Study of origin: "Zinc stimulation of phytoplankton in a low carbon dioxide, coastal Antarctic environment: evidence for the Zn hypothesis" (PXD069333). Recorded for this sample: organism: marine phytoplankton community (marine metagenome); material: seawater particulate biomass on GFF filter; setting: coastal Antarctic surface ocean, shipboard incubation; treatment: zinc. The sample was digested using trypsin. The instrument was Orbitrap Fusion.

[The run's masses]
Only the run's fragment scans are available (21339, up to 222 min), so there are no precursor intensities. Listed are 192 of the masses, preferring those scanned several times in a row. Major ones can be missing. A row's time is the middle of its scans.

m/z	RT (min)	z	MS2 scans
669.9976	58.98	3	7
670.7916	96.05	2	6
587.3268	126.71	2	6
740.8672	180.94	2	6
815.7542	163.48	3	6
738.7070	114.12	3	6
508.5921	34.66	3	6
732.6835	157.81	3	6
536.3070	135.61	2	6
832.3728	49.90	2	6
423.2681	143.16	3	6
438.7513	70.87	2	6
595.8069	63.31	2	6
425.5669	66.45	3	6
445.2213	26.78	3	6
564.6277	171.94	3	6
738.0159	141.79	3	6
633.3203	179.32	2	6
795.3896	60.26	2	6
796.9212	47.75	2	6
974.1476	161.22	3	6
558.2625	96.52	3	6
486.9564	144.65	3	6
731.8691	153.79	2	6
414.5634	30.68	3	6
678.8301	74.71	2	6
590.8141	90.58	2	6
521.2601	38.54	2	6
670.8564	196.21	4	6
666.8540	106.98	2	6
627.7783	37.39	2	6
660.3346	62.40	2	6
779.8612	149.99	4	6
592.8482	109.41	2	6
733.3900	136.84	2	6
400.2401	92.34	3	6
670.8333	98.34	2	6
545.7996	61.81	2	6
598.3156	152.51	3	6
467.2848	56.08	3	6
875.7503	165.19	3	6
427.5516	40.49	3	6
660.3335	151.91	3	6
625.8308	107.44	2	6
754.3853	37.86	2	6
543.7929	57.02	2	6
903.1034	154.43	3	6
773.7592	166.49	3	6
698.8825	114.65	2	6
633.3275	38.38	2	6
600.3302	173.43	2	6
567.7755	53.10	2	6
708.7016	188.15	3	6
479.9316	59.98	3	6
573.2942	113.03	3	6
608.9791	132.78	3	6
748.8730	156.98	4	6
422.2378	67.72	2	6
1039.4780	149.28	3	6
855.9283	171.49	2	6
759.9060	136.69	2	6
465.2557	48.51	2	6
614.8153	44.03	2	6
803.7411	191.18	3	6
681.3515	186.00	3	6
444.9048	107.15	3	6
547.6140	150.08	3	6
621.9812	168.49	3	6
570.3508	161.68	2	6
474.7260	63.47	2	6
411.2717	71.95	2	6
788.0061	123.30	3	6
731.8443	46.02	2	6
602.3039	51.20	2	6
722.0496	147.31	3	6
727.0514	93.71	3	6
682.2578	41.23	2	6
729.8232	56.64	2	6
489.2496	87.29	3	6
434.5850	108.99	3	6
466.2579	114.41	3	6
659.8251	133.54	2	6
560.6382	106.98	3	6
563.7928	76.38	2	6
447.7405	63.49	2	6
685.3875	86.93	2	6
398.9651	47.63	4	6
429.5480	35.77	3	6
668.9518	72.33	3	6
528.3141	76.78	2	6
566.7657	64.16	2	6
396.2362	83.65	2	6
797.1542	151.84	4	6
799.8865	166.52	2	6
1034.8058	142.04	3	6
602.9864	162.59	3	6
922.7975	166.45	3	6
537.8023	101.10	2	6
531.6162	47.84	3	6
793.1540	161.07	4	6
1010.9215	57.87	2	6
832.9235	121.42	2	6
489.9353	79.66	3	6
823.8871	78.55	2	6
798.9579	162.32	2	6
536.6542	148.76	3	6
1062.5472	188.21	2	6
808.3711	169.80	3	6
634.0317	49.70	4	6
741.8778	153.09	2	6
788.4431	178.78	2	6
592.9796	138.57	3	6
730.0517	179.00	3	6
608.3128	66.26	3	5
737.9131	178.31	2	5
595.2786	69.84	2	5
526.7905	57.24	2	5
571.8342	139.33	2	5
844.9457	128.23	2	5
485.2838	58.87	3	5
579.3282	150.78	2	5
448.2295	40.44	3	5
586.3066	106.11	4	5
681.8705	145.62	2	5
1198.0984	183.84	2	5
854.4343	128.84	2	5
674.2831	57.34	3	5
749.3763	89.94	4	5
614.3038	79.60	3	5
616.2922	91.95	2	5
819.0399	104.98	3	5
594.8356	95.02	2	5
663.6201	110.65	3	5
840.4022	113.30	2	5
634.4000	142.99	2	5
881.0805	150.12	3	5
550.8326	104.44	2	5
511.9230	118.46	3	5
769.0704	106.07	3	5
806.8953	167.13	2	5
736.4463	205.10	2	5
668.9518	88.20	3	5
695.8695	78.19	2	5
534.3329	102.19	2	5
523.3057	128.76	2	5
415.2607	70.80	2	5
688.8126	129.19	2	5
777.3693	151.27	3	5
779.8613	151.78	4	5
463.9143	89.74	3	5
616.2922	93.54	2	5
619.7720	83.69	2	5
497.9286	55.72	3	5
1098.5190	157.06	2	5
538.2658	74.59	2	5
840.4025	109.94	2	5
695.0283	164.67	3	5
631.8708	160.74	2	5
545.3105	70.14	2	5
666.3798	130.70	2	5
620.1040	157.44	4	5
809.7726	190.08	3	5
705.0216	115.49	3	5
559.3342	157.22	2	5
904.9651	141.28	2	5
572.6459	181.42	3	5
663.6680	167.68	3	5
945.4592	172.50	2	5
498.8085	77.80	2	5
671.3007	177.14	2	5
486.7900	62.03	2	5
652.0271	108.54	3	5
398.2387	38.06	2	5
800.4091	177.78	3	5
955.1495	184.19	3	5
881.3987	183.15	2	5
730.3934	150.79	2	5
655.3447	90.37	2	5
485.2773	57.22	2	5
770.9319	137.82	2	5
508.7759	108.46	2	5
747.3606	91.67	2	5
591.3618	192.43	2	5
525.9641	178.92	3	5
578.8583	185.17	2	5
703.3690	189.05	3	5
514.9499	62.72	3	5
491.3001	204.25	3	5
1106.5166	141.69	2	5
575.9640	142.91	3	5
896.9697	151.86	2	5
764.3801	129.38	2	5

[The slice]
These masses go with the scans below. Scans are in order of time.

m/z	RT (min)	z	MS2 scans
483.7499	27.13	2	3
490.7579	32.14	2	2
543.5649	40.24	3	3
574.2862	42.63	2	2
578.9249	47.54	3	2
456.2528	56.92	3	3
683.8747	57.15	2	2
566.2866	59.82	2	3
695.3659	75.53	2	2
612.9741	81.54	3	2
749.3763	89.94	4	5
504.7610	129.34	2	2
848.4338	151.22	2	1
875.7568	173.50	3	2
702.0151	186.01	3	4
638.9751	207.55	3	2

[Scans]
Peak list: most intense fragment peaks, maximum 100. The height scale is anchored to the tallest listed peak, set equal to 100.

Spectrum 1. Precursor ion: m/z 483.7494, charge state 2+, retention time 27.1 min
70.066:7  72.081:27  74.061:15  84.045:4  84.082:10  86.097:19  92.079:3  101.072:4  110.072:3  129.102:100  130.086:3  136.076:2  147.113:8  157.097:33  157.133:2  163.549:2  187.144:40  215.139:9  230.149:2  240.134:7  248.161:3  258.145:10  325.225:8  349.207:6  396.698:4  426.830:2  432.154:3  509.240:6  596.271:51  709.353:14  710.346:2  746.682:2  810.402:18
Proposed sequence: GVTISC[Carbamidomethyl]TTK (99%)
What each peak is: 147.113 -> y1 +K | 248.161 -> y2 +T | 349.207 -> y3 +T | 509.240 -> y4 +C[Carbamidomethyl] | 596.271 -> y5 +S | 709.353 -> y6 +I | 810.402 -> y7 +T | 157.097 -> b2 +GV | 258.145 -> b3 +T | 130.086 -> y1-17 | 396.698 -> y7-18(2+) | 240.134 -> b3-18 | 129.102 -> a2 | 230.149 -> a3 | 187.144 -> internal-TI-28 | 215.139 -> internal-TI | 72.081 -> Imm-V | 74.061 -> Imm-T | 84.082 -> Imm-K-17 | 86.097 -> Imm-L/I

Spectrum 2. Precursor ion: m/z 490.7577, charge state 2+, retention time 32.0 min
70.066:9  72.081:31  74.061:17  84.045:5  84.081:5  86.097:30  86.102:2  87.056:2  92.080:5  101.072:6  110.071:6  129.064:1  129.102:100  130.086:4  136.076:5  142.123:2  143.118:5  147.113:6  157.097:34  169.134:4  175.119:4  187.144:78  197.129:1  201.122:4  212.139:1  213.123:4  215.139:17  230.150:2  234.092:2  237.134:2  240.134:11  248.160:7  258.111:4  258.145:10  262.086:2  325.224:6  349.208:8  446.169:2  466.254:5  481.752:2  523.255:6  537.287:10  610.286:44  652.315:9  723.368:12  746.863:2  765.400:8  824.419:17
Against scan 1, this peptide measures about 14.02 Da heavier. Shared peaks include that scan's b2, b3, y1, y2 and y3. Moved by the same mass: scan 1's y4 to 523.255, y5 to 610.286, y6 to 723.368, y7 to 824.419.
Proposed sequence: GVTISC[Propionamide]TTK (90%)
What each peak is: 147.113 -> y1 +K | 248.160 -> y2 +T | 349.208 -> y3 +T | 523.255 -> y4 +C[Propionamide] | 610.286 -> y5 +S | 723.368 -> y6 +I | 824.419 -> y7 +T | 157.097 -> b2 +GV | 258.145 -> b3 +T | 130.086 -> y1-17 | 240.134 -> b3-18 | 129.102 -> a2 | 230.150 -> a3 | 481.752 -> prec-18(2+) | 187.144 -> internal-TI-28 | 197.129 -> internal-TI-18 | 201.122 -> internal-VT | 215.139 -> internal-TI | 234.092 -> internal-SC[Propionamide]-28 | 262.086 -> internal-SC[Propionamide] | 72.081 -> Imm-V | 74.061 -> Imm-T | 84.081 -> Imm-K-17 | 86.097 -> Imm-L/I

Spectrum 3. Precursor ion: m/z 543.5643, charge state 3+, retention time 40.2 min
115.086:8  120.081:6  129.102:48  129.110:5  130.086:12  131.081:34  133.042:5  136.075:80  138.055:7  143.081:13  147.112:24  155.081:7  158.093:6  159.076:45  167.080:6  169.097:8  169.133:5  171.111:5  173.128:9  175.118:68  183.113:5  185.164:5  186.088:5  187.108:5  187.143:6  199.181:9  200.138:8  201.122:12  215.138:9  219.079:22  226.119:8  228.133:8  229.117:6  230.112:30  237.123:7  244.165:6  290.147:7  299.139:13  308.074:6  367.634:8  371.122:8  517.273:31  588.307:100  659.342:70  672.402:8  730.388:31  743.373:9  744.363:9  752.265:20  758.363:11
Proposed sequence: SAAM[Oxidation]C[Carbamidomethyl]SQM[Oxidation]AAANLDR (99%)
What each peak is: 175.118 -> y1 +R | 290.147 -> y2 +D | 517.273 -> y4 +NL | 588.307 -> y5 +A | 659.342 -> y6 +A | 730.388 -> y7 +A | 159.076 -> b2 +SA | 230.112 -> b3 +A | 752.265 -> b7 | 158.093 -> y1-17 | 131.081 -> a2 | 115.086 -> internal-AA-28 | 143.081 -> internal-AA | 186.088 -> internal-AN | 200.138 -> internal-NL-28 | 201.122 -> internal-LD-28 | 219.079 -> internal-AM[Oxidation] | 228.133 -> internal-NL | 229.117 -> internal-LD | 308.074 -> internal-M[Oxidation]C[Carbamidomethyl] | 133.042 -> Imm-C(cam)

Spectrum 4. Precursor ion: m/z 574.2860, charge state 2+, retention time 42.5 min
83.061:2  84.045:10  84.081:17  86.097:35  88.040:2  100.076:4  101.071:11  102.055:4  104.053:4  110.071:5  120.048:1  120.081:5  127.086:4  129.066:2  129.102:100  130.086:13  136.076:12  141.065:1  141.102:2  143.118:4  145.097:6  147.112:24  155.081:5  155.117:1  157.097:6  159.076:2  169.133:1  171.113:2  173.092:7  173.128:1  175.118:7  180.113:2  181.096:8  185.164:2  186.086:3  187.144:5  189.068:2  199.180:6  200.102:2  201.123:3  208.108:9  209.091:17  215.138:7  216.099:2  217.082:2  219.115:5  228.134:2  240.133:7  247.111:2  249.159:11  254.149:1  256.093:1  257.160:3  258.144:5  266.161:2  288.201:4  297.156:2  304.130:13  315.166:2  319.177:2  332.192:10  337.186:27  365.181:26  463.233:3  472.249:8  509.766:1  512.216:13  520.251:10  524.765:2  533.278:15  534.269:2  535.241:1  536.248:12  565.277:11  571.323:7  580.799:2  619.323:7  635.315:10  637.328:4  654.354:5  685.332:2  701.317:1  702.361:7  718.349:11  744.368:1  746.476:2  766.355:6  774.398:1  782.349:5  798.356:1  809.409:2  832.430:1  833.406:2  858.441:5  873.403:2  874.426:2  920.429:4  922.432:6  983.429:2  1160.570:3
Proposed sequence: QPGVM[Oxidation]VGMGQK (99%)
What each peak is: 147.112 -> y1 +K | 332.192 -> y3 +GQ | 463.233 -> y4 +M | 520.251 -> y5 +G | 619.323 -> y6 +V | 766.355 -> y7 +M[Oxidation] | 922.432 -> y9 +GV | 685.332 -> b7 | 873.403 -> b9 +MG | 129.102 -> y1-18 | 130.086 -> y1-17 | 257.160 -> y2-18 | 258.144 -> y2-17 | 315.166 -> y3-17 | 702.361 -> y7-64 | 208.108 -> b2-18 | 209.091 -> b2-17 | 365.181 -> b4-17 | 512.216 -> b5-17 | 798.356 -> b8-18 | 983.429 -> b10-18 | 101.071 -> a1 | 565.277 -> prec-18(2+) | 254.149 -> internal-PGV | 304.130 -> internal-GVM[Oxidation] | 84.045 -> Imm-Q-17 | 84.081 -> Imm-K-17 | 104.053 -> Imm-M

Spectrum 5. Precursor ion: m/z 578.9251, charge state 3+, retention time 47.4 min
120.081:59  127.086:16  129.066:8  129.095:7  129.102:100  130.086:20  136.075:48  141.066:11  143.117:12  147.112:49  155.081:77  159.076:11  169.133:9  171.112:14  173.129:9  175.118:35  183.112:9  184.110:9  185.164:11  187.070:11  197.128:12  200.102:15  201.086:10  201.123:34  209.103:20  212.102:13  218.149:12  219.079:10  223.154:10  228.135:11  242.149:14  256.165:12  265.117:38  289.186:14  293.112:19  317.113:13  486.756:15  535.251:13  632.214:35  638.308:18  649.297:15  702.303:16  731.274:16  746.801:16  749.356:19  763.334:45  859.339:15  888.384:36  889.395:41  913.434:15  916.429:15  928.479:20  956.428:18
Proposed sequence: AHM[Oxidation]M[Oxidation]EVQINGGDMAAK (99%)
What each peak is: 147.112 -> y1 +K | 218.149 -> y2 +A | 289.186 -> y3 +A | 535.251 -> y5 +DM | 649.297 -> y7 +GG | 763.334 -> y8 +N | 209.103 -> b2 +AH | 632.214 -> b5 +M[Oxidation]M[Oxidation]E | 859.339 -> b7 +VQ | 129.102 -> y1-18 | 130.086 -> y1-17 | 201.123 -> y2-17

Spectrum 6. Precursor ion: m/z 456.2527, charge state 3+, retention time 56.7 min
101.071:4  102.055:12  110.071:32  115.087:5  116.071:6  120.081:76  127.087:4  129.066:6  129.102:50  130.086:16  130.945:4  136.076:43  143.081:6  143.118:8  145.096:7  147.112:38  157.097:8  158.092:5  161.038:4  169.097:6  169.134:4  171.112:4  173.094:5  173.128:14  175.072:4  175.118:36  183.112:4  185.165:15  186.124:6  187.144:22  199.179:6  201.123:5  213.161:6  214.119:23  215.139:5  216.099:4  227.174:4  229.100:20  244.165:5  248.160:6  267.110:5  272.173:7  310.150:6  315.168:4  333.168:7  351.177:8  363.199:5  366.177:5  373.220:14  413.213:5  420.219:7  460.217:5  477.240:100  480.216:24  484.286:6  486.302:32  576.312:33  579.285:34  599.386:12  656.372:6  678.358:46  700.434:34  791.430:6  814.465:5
Proposed sequence: QVHDVVLVGGSTR (95%)
What each peak is: 175.118 -> y1 +R | 363.199 -> y3 +ST | 420.219 -> y4 +G | 477.240 -> y5 +G | 576.312 -> y6 +V | 480.216 -> b4 | 579.285 -> b5 +V | 678.358 -> b6 +V | 791.430 -> b7 +L | 158.092 -> y1-17 | 460.217 -> y5-17 | 101.071 -> a1 | 214.119 -> internal-VGG | 110.071 -> Imm-H

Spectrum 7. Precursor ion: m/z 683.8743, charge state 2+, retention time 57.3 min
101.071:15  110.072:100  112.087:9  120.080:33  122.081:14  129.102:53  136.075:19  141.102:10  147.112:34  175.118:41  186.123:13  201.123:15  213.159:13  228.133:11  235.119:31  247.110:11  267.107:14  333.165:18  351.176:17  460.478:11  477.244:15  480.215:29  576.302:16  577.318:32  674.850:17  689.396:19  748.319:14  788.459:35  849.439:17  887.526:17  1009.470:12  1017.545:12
The same neutral mass as scan 6, at another charge. Recurring here: scan 6's b4, y1, y5 and y6.
Proposed sequence: QVHDVVLVGGSTR (99%)
What each peak is: 175.118 -> y1 +R | 477.244 -> y5 | 576.302 -> y6 +V | 689.396 -> y7 +L | 788.459 -> y8 +V | 887.526 -> y9 +V | 228.133 -> b2 +QV | 480.215 -> b4 +HD | 101.071 -> a1 | 213.159 -> internal-VL | 110.072 -> Imm-H | 112.087 -> Imm-R-17

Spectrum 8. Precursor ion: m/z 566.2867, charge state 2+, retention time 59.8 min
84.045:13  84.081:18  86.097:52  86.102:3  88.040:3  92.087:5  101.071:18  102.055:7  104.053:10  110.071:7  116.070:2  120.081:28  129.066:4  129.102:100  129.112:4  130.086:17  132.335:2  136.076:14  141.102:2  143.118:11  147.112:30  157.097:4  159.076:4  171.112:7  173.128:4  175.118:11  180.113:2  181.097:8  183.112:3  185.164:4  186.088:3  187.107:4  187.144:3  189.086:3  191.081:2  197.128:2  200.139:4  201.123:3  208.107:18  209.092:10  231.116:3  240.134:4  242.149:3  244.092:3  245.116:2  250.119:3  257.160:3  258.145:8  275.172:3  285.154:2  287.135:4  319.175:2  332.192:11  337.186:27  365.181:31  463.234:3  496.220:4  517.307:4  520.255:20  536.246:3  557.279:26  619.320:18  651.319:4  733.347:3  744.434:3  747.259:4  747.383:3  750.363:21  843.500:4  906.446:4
Relative to scan 4, this peptide measures about 16.00 Da lighter. Recurring here: scan 4's y1, y3, y4, y5 and y6. Moved by the same mass: scan 4's y7 to 750.363, y9 to 906.446.
Proposed sequence: QPGVMVGMGQK (99%)
What each peak is: 147.112 -> y1 +K | 275.172 -> y2 +Q | 332.192 -> y3 +G | 463.234 -> y4 +M | 520.255 -> y5 +G | 619.320 -> y6 +V | 750.363 -> y7 +M | 906.446 -> y9 +GV | 129.102 -> y1-18 | 130.086 -> y1-17 | 257.160 -> y2-18 | 258.145 -> y2-17 | 208.107 -> b2-18 | 209.092 -> b2-17 | 365.181 -> b4-17 | 496.220 -> b5-17 | 651.319 -> b7-18 | 101.071 -> a1 | 557.279 -> prec-18(2+) | 84.045 -> Imm-Q-17 | 84.081 -> Imm-K-17 | 104.053 -> Imm-M

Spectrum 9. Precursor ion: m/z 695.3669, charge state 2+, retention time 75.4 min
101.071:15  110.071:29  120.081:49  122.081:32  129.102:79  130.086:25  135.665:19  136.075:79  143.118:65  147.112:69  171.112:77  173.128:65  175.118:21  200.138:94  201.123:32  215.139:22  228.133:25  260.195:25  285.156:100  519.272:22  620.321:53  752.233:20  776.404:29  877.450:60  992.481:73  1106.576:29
Proposed sequence: VANLDTGVTSGDIK (99%)
What each peak is: 147.112 -> y1 +K | 260.195 -> y2 +I | 519.272 -> y5 +SGD | 620.321 -> y6 +T | 776.404 -> y8 +GV | 877.450 -> y9 +T | 992.481 -> y10 +D | 171.112 -> b2 +VA | 285.156 -> b3 +N | 129.102 -> y1-18 | 130.086 -> y1-17 | 143.118 -> a2 | 173.128 -> internal-VT-28 | 200.138 -> internal-NL-28 | 201.123 -> internal-VT | 228.133 -> internal-NL

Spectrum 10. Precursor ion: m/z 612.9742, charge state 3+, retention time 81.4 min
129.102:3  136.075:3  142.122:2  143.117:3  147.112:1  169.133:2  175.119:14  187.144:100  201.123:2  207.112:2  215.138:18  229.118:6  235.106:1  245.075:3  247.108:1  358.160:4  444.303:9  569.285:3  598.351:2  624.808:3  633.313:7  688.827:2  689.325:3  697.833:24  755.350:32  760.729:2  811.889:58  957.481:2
Proposed sequence: TIIDEQYQTEGDLRR (99%)
What each peak is: 175.119 -> y1 +R | 444.303 -> y3 +LR | 569.285 -> y9(2+) | 633.313 -> y10(2+) +Q | 697.833 -> y11(2+) +E | 755.350 -> y12(2+) +D | 811.889 -> y13(2+) +I | 215.138 -> b2 +TI | 688.827 -> y11-18(2+) | 689.325 -> y11-17(2+) | 187.144 -> a2 | 201.123 -> internal-ID-28 | 229.118 -> internal-ID | 245.075 -> internal-DE | 358.160 -> internal-IDE | 136.075 -> Imm-Y

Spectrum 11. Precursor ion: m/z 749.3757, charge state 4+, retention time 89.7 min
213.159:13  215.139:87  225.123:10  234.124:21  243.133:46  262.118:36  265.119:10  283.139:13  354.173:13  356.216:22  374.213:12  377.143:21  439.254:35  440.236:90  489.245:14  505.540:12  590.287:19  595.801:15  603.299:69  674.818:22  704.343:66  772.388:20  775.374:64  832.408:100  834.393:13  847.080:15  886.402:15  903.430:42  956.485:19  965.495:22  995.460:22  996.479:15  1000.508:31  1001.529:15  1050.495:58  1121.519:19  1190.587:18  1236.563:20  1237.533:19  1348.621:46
Proposed sequence: ELLTPEQYNKPHPVPANAYGATYGAHR (90%)
What each peak is: 440.236 -> y4 | 603.299 -> y5 +Y | 704.343 -> y6 +T | 775.374 -> y7 +A | 832.408 -> y8 +G | 995.460 -> y9 +Y | 1348.621 -> y13 | 674.818 -> y13(2+) | 243.133 -> b2 +EL | 356.216 -> b3 +L | 1000.508 -> b18(2+) | 225.123 -> b2-18 | 439.254 -> b4-18 | 956.485 -> b8-18 | 215.139 -> a2 | 283.139 -> internal-PAN | 354.173 -> internal-PANA

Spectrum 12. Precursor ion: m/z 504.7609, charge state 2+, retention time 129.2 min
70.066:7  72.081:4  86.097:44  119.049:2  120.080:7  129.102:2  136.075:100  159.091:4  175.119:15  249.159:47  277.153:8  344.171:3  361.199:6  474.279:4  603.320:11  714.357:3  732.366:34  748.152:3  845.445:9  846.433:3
Proposed sequence: YIEELWR (98%)
What each peak is: 175.119 -> y1 +R | 361.199 -> y2 +W | 474.279 -> y3 +L | 603.320 -> y4 +E | 732.366 -> y5 +E | 845.445 -> y6 +I | 277.153 -> b2 +YI | 344.171 -> y2-17 | 714.357 -> y5-18 | 249.159 -> a2 | 86.097 -> Imm-L/I | 136.075 -> Imm-Y | 159.091 -> Imm-W

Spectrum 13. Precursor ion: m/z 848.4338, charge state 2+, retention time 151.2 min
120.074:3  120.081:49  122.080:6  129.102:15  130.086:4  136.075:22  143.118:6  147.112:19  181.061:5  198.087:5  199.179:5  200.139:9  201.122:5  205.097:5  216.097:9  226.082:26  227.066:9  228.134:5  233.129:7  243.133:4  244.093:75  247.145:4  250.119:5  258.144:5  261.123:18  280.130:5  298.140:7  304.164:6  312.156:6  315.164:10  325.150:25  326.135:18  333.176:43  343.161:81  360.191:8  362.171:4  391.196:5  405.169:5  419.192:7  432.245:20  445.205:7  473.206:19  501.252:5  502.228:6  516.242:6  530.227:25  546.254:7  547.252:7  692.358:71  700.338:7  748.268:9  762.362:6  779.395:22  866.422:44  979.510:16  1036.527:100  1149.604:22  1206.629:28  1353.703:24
Proposed sequence: QDVFGIGISSPYVGEK (99%)
What each peak is: 147.112 -> y1 +K | 333.176 -> y3 +GE | 432.245 -> y4 +V | 692.358 -> y6 +PY | 779.395 -> y7 +S | 866.422 -> y8 +S | 979.510 -> y9 +I | 1036.527 -> y10 +G | 1149.604 -> y11 +I | 1206.629 -> y12 +G | 1353.703 -> y13 +F | 244.093 -> b2 +QD | 343.161 -> b3 +V | 547.252 -> b5 +FG | 129.102 -> y1-18 | 130.086 -> y1-17 | 258.144 -> y2-18 | 762.362 -> y7-17 | 226.082 -> b2-18 | 227.066 -> b2-17 | 325.150 -> b3-18 | 326.135 -> b3-17 | 473.206 -> b4-17 | 530.227 -> b5-17 | 700.338 -> b7-17 | 216.097 -> a2 | 315.164 -> a3 | 201.122 -> internal-IS | 205.097 -> internal-FG | 228.134 -> internal-GIG | 233.129 -> internal-PY-28 | 247.145 -> internal-VF | 261.123 -> internal-PY | 304.164 -> internal-VFG | 360.191 -> internal-PYV | 362.171 -> internal-DVF | 419.192 -> internal-DVFG | 546.254 -> internal-PYVGE | 120.081 -> Imm-F | 136.075 -> Imm-Y

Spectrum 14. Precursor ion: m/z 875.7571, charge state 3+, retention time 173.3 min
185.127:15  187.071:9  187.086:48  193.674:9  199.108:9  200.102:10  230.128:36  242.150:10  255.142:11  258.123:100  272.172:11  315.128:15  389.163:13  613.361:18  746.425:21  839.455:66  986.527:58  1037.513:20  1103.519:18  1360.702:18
Proposed sequence: AWMAAQDQPHENFIFPEEVLPR (90%)
What each peak is: 272.172 -> y2 +PR | 613.361 -> y5 +EVL | 839.455 -> y7 +PE | 986.527 -> y8 +F | 1360.702 -> y11 +NFI | 258.123 -> b2 +AW | 389.163 -> b3 +M | 255.142 -> y2-17 | 230.128 -> a2 | 200.102 -> internal-AQ | 315.128 -> internal-AQD

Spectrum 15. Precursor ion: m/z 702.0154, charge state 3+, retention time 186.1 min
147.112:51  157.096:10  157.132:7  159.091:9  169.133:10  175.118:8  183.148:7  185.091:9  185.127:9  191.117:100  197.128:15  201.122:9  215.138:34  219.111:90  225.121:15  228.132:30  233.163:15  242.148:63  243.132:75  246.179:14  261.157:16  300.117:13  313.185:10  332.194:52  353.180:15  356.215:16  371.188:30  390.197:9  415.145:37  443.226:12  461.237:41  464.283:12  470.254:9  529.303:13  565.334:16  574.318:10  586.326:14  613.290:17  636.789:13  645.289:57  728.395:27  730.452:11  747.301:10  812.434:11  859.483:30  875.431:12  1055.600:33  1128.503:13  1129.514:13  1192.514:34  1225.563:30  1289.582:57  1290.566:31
Proposed sequence: AFLELQLPSDDM[Oxidation]YTAFVK (99%)
What each peak is: 147.112 -> y1 +K | 246.179 -> y2 +V | 197.128 -> y3(2+) +F | 464.283 -> y4 +A | 565.334 -> y5 +T | 728.395 -> y6 +Y | 875.431 -> y7 +M[Oxidation] | 1192.514 -> y10 +SDD | 1289.582 -> y11 +P | 645.289 -> y11(2+) | 219.111 -> b2 +AF | 332.194 -> b3 +L | 461.237 -> b4 +E | 574.318 -> b5 +L | 1225.563 -> y11-64 | 613.290 -> y11-64(2+) | 443.226 -> b4-18 | 191.117 -> a2 | 157.096 -> internal-PS-28 | 185.091 -> internal-PS | 215.138 -> internal-LE-28 | 225.121 -> internal-LE-18 | 233.163 -> internal-FL-28 | 242.148 -> internal-LQ | 243.132 -> internal-LE | 261.157 -> internal-FL | 300.117 -> internal-PSD | 353.180 -> internal-ELQ-18 | 356.215 -> internal-LEL | 371.188 -> internal-ELQ | 390.197 -> internal-FLE | 415.145 -> internal-PSDD

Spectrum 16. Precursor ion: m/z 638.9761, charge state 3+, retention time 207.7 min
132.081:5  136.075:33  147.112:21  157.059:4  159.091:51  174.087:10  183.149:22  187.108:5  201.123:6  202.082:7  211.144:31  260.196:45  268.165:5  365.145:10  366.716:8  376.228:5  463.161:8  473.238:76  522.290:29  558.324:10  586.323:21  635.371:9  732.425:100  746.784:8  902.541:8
Proposed sequence: NSYWEM[Oxidation]WGLPLFDIK (98%)
What each peak is: 147.112 -> y1 +K | 260.196 -> y2 +I | 522.290 -> y4 +FD | 635.371 -> y5 +L | 732.425 -> y6 +P | 366.716 -> y6(2+) | 202.082 -> b2 +NS | 365.145 -> b3 +Y | 174.087 -> a2 | 183.149 -> internal-LP-28 | 211.144 -> internal-LP | 268.165 -> internal-GLP | 463.161 -> internal-WEM[Oxidation] | 473.238 -> internal-PLFD | 586.323 -> internal-PLFDI | 136.075 -> Imm-Y | 159.091 -> Imm-W

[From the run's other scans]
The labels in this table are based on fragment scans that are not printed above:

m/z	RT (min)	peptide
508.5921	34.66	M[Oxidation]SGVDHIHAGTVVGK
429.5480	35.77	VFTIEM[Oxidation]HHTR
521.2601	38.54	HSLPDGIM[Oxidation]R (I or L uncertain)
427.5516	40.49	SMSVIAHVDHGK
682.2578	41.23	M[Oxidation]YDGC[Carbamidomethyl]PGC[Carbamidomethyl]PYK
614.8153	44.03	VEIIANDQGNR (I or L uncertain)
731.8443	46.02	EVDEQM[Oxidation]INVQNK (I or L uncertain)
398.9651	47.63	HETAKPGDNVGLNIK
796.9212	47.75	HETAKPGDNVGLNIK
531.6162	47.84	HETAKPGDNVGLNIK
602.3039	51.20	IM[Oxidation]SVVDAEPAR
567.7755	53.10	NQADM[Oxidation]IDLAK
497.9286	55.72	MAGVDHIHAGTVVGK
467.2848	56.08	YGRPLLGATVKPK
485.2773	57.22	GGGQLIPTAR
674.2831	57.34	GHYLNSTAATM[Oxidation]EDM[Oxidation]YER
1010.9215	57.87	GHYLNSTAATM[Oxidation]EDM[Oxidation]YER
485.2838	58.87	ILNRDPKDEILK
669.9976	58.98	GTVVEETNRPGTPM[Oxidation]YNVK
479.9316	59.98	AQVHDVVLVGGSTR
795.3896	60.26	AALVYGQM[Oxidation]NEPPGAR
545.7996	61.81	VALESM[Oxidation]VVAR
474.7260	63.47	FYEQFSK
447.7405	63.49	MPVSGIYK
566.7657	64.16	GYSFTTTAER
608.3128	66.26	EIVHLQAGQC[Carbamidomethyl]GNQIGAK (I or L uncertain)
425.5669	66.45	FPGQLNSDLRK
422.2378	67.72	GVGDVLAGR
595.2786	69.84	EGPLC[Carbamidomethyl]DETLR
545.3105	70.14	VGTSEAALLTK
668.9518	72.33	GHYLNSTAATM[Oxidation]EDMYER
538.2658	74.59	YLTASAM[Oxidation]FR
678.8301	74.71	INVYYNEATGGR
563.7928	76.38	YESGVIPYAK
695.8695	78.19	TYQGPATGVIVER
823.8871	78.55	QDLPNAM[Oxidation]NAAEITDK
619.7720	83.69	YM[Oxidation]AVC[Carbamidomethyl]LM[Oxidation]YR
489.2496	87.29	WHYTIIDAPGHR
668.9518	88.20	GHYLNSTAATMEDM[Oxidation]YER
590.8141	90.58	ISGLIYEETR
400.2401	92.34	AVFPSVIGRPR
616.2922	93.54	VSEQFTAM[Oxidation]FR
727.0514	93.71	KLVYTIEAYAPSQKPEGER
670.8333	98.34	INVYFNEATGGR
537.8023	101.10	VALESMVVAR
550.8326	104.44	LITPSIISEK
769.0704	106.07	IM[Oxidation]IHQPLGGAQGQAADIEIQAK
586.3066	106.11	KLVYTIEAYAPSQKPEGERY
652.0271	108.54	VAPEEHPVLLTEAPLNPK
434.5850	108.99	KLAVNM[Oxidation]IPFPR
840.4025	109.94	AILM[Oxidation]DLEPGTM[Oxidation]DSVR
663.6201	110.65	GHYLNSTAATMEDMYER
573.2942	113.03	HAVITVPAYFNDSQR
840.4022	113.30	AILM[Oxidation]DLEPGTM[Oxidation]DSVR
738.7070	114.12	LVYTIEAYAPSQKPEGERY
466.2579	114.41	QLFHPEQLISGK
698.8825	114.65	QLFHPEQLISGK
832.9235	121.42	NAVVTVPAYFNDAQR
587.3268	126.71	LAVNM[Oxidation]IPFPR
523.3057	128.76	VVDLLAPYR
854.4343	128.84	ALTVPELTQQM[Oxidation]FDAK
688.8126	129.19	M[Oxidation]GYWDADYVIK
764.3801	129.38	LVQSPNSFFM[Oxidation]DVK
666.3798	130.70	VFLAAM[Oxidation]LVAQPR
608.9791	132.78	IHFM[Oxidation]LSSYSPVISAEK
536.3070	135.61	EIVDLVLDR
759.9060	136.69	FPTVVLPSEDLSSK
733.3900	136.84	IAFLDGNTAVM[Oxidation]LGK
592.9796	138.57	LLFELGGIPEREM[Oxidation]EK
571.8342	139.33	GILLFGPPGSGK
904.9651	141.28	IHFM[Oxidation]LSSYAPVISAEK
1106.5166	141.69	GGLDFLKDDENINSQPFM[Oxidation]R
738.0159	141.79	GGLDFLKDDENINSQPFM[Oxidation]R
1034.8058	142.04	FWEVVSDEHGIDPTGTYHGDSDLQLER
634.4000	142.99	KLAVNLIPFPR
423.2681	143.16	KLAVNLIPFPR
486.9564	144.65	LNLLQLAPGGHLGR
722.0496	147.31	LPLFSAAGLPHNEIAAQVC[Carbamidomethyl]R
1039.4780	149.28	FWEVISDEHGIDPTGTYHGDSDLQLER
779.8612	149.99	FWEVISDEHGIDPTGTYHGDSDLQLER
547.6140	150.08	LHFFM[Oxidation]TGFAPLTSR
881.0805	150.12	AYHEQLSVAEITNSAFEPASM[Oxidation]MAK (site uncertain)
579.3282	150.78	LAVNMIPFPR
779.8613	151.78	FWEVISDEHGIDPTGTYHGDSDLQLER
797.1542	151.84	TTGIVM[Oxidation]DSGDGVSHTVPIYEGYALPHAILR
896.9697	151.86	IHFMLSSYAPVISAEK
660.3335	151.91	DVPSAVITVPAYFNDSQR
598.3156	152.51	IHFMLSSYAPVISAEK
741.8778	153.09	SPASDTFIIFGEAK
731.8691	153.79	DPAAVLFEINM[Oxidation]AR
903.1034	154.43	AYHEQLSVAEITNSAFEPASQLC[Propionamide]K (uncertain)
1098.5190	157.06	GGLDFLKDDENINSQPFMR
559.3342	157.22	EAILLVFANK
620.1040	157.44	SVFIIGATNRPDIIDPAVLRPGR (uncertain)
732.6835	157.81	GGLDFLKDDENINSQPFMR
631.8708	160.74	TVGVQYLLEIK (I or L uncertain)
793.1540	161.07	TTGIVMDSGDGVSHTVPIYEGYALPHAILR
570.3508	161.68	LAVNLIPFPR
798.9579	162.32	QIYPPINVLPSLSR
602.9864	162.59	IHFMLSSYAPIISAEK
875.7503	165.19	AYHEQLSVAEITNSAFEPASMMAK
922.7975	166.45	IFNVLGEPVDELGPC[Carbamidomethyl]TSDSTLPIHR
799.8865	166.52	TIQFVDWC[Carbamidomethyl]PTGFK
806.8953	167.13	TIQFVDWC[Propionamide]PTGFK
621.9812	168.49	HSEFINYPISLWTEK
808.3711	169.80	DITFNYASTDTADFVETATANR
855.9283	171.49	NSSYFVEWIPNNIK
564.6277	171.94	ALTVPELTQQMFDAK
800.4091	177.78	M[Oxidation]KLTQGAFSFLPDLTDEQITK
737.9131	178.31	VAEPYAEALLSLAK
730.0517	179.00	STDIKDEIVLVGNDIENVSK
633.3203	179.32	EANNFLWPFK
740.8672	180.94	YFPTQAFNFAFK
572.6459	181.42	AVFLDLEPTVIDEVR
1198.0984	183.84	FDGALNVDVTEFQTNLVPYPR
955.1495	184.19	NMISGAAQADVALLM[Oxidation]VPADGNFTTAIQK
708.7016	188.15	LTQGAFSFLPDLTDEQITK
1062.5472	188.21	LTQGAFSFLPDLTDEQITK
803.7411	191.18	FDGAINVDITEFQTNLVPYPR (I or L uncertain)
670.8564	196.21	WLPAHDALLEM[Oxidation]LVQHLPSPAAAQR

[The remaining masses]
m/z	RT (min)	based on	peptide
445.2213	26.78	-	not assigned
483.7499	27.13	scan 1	GVTISC[Carbamidomethyl]TTK
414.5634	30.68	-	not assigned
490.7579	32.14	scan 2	GVTISC[Propionamide]TTK
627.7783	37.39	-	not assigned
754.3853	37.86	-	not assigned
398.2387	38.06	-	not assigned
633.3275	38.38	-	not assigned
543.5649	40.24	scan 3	SAAM[Oxidation]C[Carbamidomethyl]SQM[Oxidation]AAANLDR
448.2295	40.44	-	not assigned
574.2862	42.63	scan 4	QPGVM[Oxidation]VGMGQK
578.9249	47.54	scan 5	AHM[Oxidation]M[Oxidation]EVQINGGDMAAK
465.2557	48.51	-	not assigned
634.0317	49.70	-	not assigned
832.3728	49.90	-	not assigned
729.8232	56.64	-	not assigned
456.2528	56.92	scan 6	QVHDVVLVGGSTR
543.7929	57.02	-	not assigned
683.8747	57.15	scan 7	QVHDVVLVGGSTR
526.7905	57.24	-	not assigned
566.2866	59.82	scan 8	QPGVMVGMGQK
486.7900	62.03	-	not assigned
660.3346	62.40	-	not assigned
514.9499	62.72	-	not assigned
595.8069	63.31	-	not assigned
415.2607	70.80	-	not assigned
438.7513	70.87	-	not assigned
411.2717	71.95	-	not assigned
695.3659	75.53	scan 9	VANLDTGVTSGDIK
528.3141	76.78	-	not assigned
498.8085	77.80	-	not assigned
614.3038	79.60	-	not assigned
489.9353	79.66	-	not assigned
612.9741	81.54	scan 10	TIIDEQYQTEGDLRR
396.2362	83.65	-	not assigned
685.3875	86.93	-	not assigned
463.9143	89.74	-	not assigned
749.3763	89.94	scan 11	ELLTPEQYNKPHPVPANAYGATYGAHR
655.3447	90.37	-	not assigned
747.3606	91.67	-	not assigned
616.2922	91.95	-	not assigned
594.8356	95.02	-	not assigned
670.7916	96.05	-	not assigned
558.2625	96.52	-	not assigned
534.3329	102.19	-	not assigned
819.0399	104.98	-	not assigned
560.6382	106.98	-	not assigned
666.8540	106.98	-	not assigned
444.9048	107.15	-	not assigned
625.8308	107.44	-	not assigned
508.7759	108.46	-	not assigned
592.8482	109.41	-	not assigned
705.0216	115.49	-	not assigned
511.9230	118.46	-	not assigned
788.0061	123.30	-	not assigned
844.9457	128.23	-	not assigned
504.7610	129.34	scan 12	YIEELWR
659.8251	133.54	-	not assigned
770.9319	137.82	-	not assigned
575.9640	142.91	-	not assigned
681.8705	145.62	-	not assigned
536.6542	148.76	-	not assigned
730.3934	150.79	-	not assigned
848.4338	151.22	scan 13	QDVFGIGISSPYVGEK
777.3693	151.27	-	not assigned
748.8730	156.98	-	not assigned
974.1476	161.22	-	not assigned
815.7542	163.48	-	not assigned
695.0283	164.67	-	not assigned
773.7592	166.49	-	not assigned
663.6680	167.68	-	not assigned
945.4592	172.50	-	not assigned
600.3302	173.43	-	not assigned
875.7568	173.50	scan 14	AWMAAQDQPHENFIFPEEVLPR
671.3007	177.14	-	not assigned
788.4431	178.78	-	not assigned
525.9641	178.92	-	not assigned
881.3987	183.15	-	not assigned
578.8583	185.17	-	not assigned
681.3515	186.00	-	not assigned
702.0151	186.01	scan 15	AFLELQLPSDDM[Oxidation]YTAFVK
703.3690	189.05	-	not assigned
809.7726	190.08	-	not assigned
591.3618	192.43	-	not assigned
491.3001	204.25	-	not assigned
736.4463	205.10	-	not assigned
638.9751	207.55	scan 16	NSYWEM[Oxidation]WGLPLFDIK